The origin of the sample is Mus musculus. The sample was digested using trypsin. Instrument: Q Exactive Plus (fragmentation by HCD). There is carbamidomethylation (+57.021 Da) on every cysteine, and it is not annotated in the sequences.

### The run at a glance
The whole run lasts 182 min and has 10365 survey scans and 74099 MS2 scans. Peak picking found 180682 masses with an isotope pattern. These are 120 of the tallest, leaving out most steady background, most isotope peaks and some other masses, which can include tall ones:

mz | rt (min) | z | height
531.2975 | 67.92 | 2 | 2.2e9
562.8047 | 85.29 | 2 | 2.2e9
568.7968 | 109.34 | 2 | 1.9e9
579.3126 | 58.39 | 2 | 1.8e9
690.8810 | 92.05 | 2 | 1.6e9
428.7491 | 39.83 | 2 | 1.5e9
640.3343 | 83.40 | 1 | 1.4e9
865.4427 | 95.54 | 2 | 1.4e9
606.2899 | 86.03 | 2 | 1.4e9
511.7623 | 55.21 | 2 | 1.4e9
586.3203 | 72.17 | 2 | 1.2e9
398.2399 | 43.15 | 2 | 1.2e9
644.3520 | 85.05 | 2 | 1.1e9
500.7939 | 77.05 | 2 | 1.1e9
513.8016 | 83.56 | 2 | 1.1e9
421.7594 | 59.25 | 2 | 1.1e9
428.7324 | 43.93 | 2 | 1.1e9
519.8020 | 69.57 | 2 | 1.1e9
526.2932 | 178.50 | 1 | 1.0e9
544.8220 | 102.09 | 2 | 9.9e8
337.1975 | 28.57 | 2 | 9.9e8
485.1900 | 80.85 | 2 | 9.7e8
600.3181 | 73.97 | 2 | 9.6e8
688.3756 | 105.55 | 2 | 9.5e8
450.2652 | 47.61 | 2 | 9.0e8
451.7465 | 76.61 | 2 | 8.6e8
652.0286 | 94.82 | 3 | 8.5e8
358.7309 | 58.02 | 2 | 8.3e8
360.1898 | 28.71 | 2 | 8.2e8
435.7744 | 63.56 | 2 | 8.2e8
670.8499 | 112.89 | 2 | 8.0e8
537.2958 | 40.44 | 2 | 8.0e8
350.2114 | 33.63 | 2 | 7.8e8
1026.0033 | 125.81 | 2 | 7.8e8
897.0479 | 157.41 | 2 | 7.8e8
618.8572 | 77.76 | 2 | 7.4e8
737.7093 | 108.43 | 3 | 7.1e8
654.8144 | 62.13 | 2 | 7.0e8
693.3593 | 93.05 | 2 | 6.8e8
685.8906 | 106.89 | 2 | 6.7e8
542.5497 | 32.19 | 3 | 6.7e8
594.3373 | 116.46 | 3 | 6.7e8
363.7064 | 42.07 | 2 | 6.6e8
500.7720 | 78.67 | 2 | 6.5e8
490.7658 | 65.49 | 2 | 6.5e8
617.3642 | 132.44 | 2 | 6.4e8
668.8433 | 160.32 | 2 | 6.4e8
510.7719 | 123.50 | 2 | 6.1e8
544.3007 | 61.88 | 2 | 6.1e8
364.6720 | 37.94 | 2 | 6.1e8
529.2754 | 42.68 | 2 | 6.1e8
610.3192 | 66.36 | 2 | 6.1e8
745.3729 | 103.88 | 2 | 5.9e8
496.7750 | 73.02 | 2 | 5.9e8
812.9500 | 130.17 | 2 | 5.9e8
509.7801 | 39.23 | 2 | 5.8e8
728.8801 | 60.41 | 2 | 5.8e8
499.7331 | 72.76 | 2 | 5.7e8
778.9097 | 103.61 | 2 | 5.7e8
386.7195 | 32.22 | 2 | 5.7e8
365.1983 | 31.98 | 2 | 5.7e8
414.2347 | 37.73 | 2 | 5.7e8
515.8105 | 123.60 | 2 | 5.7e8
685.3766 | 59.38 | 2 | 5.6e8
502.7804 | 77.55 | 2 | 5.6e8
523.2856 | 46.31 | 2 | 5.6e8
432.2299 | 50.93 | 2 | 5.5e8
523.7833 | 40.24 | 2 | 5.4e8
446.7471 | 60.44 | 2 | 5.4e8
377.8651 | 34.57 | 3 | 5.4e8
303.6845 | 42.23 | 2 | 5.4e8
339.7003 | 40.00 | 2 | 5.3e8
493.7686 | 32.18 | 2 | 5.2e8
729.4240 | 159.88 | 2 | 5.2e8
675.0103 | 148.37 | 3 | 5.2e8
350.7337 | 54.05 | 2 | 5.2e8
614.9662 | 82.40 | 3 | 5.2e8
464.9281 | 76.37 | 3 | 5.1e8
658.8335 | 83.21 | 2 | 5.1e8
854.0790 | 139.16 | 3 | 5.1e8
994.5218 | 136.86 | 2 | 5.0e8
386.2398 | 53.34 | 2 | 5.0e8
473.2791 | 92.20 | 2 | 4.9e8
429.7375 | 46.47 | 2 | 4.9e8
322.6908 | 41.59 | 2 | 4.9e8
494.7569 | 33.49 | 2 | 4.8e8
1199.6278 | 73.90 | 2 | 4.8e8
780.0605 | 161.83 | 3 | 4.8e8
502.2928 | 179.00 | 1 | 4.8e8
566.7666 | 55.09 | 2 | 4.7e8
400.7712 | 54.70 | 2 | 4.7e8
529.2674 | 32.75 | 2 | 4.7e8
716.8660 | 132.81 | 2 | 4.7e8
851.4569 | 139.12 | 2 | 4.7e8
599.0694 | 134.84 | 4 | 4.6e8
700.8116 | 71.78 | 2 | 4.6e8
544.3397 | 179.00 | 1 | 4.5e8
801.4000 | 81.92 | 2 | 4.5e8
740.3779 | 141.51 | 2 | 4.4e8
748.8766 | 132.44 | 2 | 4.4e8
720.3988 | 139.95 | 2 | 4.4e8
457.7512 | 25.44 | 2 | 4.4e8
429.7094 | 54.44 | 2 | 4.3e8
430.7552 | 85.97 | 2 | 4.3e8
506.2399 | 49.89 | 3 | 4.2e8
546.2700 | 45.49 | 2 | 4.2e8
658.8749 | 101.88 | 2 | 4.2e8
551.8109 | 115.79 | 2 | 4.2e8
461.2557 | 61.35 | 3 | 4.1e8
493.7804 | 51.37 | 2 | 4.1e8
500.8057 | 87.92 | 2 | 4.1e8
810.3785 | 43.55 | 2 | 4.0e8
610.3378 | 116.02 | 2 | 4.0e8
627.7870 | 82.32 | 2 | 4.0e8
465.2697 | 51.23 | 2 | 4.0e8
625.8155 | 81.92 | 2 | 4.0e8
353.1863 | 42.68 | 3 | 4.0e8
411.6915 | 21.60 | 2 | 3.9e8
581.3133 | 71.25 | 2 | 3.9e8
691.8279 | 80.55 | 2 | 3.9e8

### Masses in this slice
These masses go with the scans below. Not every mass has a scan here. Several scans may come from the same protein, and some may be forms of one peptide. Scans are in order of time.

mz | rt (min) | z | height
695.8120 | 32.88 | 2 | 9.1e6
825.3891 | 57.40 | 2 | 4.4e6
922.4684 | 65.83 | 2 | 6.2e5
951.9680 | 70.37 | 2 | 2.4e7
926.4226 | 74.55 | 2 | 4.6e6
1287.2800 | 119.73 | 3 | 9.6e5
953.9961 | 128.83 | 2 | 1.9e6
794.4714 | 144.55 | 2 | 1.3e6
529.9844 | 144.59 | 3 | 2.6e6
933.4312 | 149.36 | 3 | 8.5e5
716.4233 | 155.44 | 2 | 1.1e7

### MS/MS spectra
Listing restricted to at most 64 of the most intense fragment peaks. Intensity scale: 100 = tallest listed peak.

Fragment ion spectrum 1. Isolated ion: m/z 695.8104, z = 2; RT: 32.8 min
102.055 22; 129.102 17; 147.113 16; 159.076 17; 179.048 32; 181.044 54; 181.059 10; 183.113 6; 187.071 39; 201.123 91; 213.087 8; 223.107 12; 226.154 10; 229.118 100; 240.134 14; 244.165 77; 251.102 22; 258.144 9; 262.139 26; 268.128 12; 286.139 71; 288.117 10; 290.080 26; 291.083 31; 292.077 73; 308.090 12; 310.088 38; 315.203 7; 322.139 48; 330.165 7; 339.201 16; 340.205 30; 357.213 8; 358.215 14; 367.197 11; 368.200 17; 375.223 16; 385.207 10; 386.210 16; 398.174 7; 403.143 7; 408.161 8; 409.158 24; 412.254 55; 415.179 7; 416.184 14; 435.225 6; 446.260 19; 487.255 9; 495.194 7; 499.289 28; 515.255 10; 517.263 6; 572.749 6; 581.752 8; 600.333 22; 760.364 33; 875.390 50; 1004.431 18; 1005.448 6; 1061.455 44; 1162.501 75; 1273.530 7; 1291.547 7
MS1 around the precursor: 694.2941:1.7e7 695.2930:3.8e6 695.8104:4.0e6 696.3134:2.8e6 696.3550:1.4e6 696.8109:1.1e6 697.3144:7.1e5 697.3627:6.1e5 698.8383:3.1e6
Best candidate: VETGEN[Deamidated]CTSPAPK 0.99
Protein: Inositol 1,4,5-trisphosphate-gated calcium channel ITPR1 (Itpr1, P11881)
Explained peaks: 229.118 is b2, 201.123 is a2, 244.165 is y2, 1162.501 is y11, 286.139 is internal TSP, 412.254 is y4, 875.390 is y8, 1061.455 is y10, 187.071 is internal GE, 760.364 is y7, 499.289 is y5, 102.055 is E immonium, 600.333 is y6, 1004.431 is y9, 129.102 is y1-18, 159.076 is internal TG, 147.113 is y1, 268.128 is internal TSP-18, 288.117 is internal ETG, 226.154 is y2-18, 581.752 is y11^2+, 1291.547 is y12, 315.203 is y3, 330.165 is b3, 403.143 is internal TGEN[Deamidated], 1273.530 is y12-18, 572.749 is y11-18^2+

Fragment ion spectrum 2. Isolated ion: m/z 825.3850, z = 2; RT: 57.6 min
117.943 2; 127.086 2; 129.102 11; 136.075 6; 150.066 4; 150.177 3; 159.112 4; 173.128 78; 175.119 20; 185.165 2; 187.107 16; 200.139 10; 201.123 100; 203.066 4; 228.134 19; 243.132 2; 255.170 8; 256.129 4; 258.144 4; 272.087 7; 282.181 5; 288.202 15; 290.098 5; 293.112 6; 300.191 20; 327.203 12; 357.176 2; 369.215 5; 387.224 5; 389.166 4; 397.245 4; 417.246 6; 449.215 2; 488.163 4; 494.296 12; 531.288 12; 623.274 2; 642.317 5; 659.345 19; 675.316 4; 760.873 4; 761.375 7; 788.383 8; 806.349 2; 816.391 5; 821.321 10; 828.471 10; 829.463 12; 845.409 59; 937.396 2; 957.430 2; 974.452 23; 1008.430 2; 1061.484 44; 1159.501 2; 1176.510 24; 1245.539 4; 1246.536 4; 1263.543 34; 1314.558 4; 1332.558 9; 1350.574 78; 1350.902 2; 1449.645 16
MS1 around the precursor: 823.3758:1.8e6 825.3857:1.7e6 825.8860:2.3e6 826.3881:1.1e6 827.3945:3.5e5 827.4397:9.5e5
Best candidate: SLVSSDSEGEQNELR 0.99
Protein: Inositol 1,4,5-trisphosphate-gated calcium channel ITPR1 (Itpr1, P11881)
Explained peaks: 201.123 is b2, 173.128 is a2, 1350.574 is y12, 845.409 is y7, 1061.484 is y9, 1263.543 is y11, 1176.510 is y10, 974.452 is y8, 175.119 is y1, 300.191 is b3, 659.345 is y5, 187.107 is internal VS, 1449.645 is y13, 288.202 is y2, 531.288 is y4, 1332.558 is y12-18, 788.383 is y6, 272.087 is internal SSD-18, 417.246 is y3, 290.098 is internal SSD, 642.317 is y5-17, 387.224 is b4, 282.181 is b3-18, 369.215 is b4-18, 159.112 is internal VS-28, 203.066 is internal SD, 389.166 is internal VSSD, 1246.536 is y11-18 isotope, 1245.539 is y11-18, 243.132 is internal EL, 357.176 is internal NEL, 957.430 is y8-17, 623.274 is y11-18^2+

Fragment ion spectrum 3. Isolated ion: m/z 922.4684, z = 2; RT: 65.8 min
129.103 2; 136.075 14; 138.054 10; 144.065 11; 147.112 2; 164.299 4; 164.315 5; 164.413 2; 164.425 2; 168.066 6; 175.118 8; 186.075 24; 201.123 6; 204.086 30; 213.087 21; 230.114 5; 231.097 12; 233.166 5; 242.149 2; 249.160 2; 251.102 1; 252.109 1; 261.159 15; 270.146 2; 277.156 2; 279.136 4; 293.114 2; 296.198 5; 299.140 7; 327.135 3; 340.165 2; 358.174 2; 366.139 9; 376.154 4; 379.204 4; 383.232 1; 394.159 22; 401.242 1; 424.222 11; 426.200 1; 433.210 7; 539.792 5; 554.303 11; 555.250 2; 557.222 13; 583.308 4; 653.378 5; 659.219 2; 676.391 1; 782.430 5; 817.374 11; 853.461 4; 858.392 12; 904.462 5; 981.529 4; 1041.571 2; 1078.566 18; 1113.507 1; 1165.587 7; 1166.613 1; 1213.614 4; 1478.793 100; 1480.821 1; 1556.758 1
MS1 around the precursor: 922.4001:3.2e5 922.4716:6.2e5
Best candidate: VTISPGAAEVPGQPR with O-linked sugar of composition HexNAc1Hex1 (+365.132 Da) (unlocalised) 0.90
Protein: Aggrecan core protein (Acan, Q61282)
Explained peaks: 1478.793 is Y0, 204.086 is oxonium HexNAc, 186.075 is oxonium HexNAc-H2O, 1078.566 is y11, 554.303 is y5, 144.065 is oxonium HexNAc fragment, 138.054 is oxonium HexNAc fragment, 366.139 is oxonium HexHexNAc, 175.118 is y1, 1165.587 is y12, 201.123 is b2, 168.066 is oxonium HexNAc-2H2O, 539.792 is y11^2+, 782.430 is y7, 653.378 is y6, 296.198 is b3-18, 583.308 is y12^2+, 981.529 is y10, 853.461 is y8, 383.232 is b4-18, 426.200 is internal PGAAE, 401.242 is b4

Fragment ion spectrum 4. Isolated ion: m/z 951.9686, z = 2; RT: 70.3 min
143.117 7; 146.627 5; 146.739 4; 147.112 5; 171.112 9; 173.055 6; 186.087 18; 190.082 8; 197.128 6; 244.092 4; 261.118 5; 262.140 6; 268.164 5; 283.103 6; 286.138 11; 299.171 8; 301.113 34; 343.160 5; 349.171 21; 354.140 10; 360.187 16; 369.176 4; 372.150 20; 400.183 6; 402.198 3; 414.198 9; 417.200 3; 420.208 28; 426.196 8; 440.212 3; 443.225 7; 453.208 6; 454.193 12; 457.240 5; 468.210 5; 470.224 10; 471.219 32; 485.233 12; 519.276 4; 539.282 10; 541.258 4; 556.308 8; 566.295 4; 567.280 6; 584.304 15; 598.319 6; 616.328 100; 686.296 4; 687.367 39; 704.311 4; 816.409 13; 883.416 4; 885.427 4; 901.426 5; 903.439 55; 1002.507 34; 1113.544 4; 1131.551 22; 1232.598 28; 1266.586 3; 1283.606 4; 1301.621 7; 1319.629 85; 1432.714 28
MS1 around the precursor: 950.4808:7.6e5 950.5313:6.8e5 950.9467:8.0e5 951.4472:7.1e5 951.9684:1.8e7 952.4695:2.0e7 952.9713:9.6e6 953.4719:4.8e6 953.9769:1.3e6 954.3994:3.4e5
Best candidate: VADGQISTEVSEAPVASDK 0.99
Protein: Sodium- and chloride-dependent GABA transporter 1 (Slc6a1, P31648)
Explained peaks: 616.328 is y6, 1319.629 is y13, 903.439 is y9, 687.367 is y7, 301.113 is internal DGQ, 1002.507 is y10, 471.219 is b5, 420.208 is y4, 1432.714 is y14, 1232.598 is y12, 1131.551 is y11, 349.171 is y3, 372.150 is internal ADGQ, 186.087 is internal GQ, 584.304 is b6, 816.409 is y8, 454.193 is b5-17, 286.138 is b3, 470.224 is internal PVASD, 171.112 is b2, 414.198 is internal DGQI, 556.308 is a6, 299.171 is internal GQI, 1301.621 is y13-18, 143.117 is a2, 443.225 is a5, 262.140 is y2, 598.319 is y6-18, 567.280 is b6-17, 453.208 is b5-18, 173.055 is internal DG, 197.128 is internal PV, 901.426 is b9, 343.160 is b4, 268.164 is internal APV, 147.112 is y1, 1113.544 is y11-18, 883.416 is b9-18, 566.295 is b6-18, 244.092 is internal ADG, 885.427 is y9-18, 519.276 is y5, 417.200 is internal STEV, 402.198 is y4-18

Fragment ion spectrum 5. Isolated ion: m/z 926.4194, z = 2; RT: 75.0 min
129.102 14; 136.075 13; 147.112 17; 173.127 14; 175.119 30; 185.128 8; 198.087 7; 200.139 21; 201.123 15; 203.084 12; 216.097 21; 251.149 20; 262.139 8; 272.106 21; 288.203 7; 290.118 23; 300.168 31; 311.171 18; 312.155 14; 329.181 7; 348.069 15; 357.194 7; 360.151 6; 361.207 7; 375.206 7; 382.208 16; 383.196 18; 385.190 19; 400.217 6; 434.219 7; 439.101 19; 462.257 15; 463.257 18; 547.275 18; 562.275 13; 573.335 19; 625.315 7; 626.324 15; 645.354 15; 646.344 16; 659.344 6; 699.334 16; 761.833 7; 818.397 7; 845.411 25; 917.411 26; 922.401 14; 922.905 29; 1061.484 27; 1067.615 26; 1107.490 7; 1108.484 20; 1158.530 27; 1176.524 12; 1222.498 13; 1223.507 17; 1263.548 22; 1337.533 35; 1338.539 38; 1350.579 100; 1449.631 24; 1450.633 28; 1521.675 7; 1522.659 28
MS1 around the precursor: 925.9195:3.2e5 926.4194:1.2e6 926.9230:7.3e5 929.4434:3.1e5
Relative to scan 2, this peptide measures about 202.07 Da heavier. Recurring here: that scan's y2, y5, y7, y9, y10, y11, y12 and y13.
Best candidate: AMSLVSSDSEGEQNELR 0.99
Protein: Inositol 1,4,5-trisphosphate-gated calcium channel ITPR1 (Itpr1, P11881)
Explained peaks: 1350.579 is y12, 175.119 is y1, 1450.633 is y13 isotope, 1061.484 is y9, 917.411 is prec-18^2+, 845.411 is y7, 1449.631 is y13, 290.118 is b3, 1263.548 is y11, 272.106 is b3-18, 385.190 is b4-18, 203.084 is b2, 1176.524 is y10, 288.203 is y2, 400.217 is y3-17, 659.344 is y5

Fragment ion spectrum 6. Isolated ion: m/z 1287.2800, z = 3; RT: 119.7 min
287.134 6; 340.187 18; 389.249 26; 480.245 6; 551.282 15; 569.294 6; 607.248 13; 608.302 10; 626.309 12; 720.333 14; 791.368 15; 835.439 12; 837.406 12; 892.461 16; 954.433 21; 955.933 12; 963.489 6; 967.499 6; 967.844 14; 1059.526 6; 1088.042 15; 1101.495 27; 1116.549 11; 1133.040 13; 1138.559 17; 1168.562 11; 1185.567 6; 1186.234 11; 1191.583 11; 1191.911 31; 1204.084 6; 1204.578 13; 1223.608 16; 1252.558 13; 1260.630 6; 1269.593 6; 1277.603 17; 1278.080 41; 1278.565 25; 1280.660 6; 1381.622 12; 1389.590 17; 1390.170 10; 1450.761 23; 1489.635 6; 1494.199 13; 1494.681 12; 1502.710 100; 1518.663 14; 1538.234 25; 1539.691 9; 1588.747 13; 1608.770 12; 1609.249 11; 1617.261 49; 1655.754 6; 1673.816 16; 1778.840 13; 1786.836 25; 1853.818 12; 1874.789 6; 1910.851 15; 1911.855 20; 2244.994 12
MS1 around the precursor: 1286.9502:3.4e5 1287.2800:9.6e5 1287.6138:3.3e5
Best candidate: GTGAPELGTAPEEELAALQLGPTHHECEAGPPHDTLR isolated at M+1 0.99
Protein: Neuroligin-3 (Nlgn3, Q8BYM5)
Explained peaks: 1502.710 is y27^2+, 1617.261 is y30^2+, 389.249 is y3, 1786.836 is y33^2+, 1538.234 is y28^2+, 1911.855 is y17 isotope, 340.187 is internal PEL, 1673.816 is y31^2+, 892.461 is y8, 1910.851 is y17, 1518.663 is y13, 1494.199 is y27-17^2+, 1588.747 is y29^2+, 1133.040 is y20^2+, 1204.578 is y22^2+ isotope, 1252.558 is y11, 1608.770 is y30-17^2+, 1853.818 is y16, 626.309 is b7, 837.406 is b10-18, 835.439 is y7, 1381.622 is y12, 955.933 is y17^2+, 1168.562 is y21^2+, 608.302 is b7-18, 287.134 is b4, 963.489 is y9, 1260.630 is y23^2+, 1204.084 is y22^2+, 569.294 is internal PELGTA, 1655.754 is y14

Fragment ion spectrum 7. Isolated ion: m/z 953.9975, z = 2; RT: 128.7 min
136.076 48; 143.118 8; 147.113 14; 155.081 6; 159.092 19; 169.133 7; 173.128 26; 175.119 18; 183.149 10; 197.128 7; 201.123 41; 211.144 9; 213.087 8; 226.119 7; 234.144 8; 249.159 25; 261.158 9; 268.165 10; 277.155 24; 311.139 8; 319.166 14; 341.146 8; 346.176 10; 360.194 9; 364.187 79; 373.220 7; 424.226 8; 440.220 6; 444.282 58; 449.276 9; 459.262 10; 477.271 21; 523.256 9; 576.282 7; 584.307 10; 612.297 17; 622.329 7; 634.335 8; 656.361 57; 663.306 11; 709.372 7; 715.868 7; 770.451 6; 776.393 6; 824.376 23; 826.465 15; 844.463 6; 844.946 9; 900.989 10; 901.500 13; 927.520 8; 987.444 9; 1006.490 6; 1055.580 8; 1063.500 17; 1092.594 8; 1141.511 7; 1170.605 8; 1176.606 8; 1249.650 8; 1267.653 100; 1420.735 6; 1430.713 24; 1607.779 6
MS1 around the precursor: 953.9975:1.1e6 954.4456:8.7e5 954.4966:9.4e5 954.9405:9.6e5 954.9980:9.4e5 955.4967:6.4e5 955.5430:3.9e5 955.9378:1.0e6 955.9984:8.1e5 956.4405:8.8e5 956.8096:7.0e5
Best candidate: TVYLYPN[Deamidated]QTGLPDPLSK 0.98
Protein: Aggrecan core protein (Acan, Q61282)
Explained peaks: 1267.653 is y12, 364.187 is b3, 444.282 is y4, 656.361 is y6, 136.076 is Y immonium, 201.123 is b2, 173.128 is a2, 249.159 is internal YL-28, 277.155 is internal YL, 1430.713 is y13, 477.271 is b4, 612.297 is internal PN[Deamidated]QTGL, 1063.500 is b9-18, 826.465 is y8, 147.113 is y1, 346.176 is b3-18, 459.262 is b4-18, 183.149 is internal LP-28, 268.165 is internal GLP, 449.276 is a4, 211.144 is internal LP, 634.335 is y12^2+, 213.087 is internal PN[Deamidated], 341.146 is internal PN[Deamidated]Q, 1249.650 is y12-18, 927.520 is y9, 234.144 is y2, 1170.605 is y11, 1055.580 is y10, 715.868 is y13^2+, 622.329 is b5-18, 440.220 is internal YLY

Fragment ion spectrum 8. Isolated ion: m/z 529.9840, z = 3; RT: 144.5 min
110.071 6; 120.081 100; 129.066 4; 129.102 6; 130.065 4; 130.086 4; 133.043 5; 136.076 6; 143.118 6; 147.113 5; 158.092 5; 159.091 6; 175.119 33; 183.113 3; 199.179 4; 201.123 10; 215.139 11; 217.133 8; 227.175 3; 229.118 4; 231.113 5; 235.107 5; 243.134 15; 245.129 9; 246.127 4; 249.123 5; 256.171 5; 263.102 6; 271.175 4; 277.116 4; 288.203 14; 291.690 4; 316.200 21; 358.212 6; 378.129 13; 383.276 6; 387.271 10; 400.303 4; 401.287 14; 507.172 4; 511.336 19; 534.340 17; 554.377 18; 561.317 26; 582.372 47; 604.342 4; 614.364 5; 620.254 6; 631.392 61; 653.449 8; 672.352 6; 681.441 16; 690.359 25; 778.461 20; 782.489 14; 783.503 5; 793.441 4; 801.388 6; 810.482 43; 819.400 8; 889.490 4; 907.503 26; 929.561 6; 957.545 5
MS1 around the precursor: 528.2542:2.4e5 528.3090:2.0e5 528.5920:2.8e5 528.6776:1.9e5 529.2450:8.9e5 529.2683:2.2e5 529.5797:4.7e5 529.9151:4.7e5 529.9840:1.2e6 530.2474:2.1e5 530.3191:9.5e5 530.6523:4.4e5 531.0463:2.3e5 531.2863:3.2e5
Best candidate: RILQAVEFPFLVR 0.95
Protein: cAMP-dependent protein kinase catalytic subunit beta (Prkacb, P68181)
Explained peaks: 120.081 is F immonium, 631.392 is y5, 582.372 is b5, 810.482 is b7, 175.119 is y1, 907.503 is y7, 316.200 is y5^2+, 778.461 is y6, 511.336 is b4, 554.377 is a5, 534.340 is y4, 681.441 is b6, 782.489 is a7, 387.271 is y3, 201.123 is internal VE-28, 245.129 is internal FP, 217.133 is internal FP-28, 653.449 is a6, 358.212 is internal PFL, 383.276 is b3, 929.561 is a8, 256.171 is b4^2+, 614.364 is y5-17, 957.545 is b8, 158.092 is y1-17, 249.123 is internal EF-28, 199.179 is internal IL-28, 889.490 is y7-18, 291.690 is b5^2+, 229.118 is internal VE, 277.116 is internal EF, 227.175 is internal IL
Apparently also in the isolation window: IEFDDFEECLLR [z=3] - 243.134 is b2, 288.203 is y2, 401.287 is y3, 561.317 is y4, 620.254 is b5, 690.359 is y5, 819.400 is y6

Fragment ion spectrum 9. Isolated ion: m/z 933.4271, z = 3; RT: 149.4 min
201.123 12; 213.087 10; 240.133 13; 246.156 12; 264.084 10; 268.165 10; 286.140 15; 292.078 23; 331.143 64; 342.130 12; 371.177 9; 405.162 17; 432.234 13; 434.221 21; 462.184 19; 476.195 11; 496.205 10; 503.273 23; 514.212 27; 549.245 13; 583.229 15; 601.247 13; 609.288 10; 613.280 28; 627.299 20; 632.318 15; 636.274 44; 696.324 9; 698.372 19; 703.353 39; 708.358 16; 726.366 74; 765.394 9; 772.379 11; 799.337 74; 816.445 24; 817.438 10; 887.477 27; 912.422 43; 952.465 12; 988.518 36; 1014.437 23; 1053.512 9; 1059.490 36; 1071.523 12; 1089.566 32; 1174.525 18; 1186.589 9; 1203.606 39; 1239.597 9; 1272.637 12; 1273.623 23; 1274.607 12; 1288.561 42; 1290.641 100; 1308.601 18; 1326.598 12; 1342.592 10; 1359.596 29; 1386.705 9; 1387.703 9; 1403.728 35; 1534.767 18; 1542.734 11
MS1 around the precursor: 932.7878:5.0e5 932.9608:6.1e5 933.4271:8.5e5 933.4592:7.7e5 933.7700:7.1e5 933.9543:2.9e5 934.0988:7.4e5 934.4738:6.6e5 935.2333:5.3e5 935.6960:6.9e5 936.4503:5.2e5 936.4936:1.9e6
Best candidate: LPN[Deamidated]ETAVPETGESLANDFLYSDVCR 0.90
Protein: Inositol 1,4,5-trisphosphate-gated calcium channel ITPR1 (Itpr1, P11881)
Explained peaks: 726.366 is b7, 799.337 is y6, 636.274 is y5, 912.422 is y7, 1288.561 is y10, 1059.490 is y8, 1359.596 is y11, 613.280 is internal PN[Deamidated]ETAV, 514.212 is internal PN[Deamidated]ETA, 434.221 is y3, 627.299 is b6, 698.372 is a7, 1308.601 is b13-18, 1174.525 is y9, 708.358 is b7-18, 601.247 is internal PETGES, 549.245 is y4, 1326.598 is b13, 342.130 is internal PN[Deamidated]E, 952.465 is b9, 1342.592 is y11-17, 268.165 is internal AVP, 609.288 is b6-18, 1053.512 is b10

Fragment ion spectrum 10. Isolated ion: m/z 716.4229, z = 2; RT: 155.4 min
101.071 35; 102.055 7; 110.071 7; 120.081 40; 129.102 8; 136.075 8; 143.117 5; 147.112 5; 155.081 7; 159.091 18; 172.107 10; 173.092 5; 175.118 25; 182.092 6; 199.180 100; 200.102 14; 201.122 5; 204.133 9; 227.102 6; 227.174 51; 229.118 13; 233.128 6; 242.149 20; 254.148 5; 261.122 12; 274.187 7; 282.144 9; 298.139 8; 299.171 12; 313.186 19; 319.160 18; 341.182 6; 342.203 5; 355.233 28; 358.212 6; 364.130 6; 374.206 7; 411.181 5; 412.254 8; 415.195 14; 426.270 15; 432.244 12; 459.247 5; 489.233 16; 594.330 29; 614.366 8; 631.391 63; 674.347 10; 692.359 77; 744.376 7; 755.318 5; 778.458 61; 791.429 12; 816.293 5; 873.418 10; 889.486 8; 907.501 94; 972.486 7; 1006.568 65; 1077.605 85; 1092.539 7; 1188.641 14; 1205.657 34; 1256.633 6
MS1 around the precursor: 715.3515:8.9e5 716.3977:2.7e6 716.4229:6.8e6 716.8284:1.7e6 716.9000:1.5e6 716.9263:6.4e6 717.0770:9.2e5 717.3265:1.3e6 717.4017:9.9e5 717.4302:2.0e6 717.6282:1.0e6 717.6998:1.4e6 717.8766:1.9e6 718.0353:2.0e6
Against scan 8, this peptide measures about 156.10 Da lighter. Recurring here: that scan's y1, y5, y6 and y7. Moved by the same mass: that scan's b3 to 227.174 (b2 here), b4 to 355.233 (b3 here), b5 to 426.270 (b4 here).
Best candidate: ILQAVEFPFLVR 0.99
Protein: cAMP-dependent protein kinase catalytic subunit beta (Prkacb, P68181)
Explained peaks: 199.180 is a2, 907.501 is y7, 1077.605 is y9, 1006.568 is y8, 631.391 is y5, 778.458 is y6, 227.174 is b2, 120.081 is F immonium, 101.071 is Q immonium, 1205.657 is y10, 594.330 is y10-18^2+, 355.233 is b3, 175.118 is y1, 242.149 is internal LQ, 313.186 is internal LQA, 426.270 is b4, 1188.641 is y10-17, 200.102 is internal QA, 229.118 is internal VE, 299.171 is internal QAV, 172.107 is internal QA-28, 614.366 is y5-17, 889.486 is y7-18, 412.254 is internal LQAV, 102.055 is E immonium, 274.187 is y2, 358.212 is internal PFL, 201.122 is internal VE-28

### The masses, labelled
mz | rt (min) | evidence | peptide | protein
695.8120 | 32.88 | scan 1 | VETGEN[Deamidated]CTSPAPK | Itpr1
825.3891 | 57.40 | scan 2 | SLVSSDSEGEQNELR | Itpr1
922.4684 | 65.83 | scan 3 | VTISPGAAEVPGQPR and O-linked sugar of composition HexNAc1Hex1 (+365.132 Da), position not fixed by the fragments | Acan
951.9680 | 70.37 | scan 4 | VADGQISTEVSEAPVASDK | Slc6a1
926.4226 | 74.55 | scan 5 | AMSLVSSDSEGEQNELR | Itpr1
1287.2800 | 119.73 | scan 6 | GTGAPELGTAPEEELAALQLGPTHHECEAGPPHDTLR isolated at M+1 | Nlgn3
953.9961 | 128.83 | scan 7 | TVYLYPN[Deamidated]QTGLPDPLSK | Acan
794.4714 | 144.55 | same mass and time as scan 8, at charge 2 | RILQAVEFPFLVR | Prkacb
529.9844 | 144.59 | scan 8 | RILQAVEFPFLVR | Prkacb
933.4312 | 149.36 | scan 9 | LPN[Deamidated]ETAVPETGESLANDFLYSDVCR | Itpr1
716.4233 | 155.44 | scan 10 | ILQAVEFPFLVR | Prkacb

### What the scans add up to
- Scans 1, 2, 5 and 9: 4 peptides of Inositol 1,4,5-trisphosphate-gated calcium channel ITPR1 (Itpr1, P11881). These scans cover residues 2473-2510 and 2679-2695 of its 2749 residues.
- Scans 3 and 7: 2 peptides of Aggrecan core protein (Acan, Q61282). These scans cover residues 468-482 and 661-677 of its 2132 residues.
- Scans 8 and 10: 2 peptides of cAMP-dependent protein kinase catalytic subunit beta (Prkacb, P68181). These scans cover residues 94-106 of its 351 residues.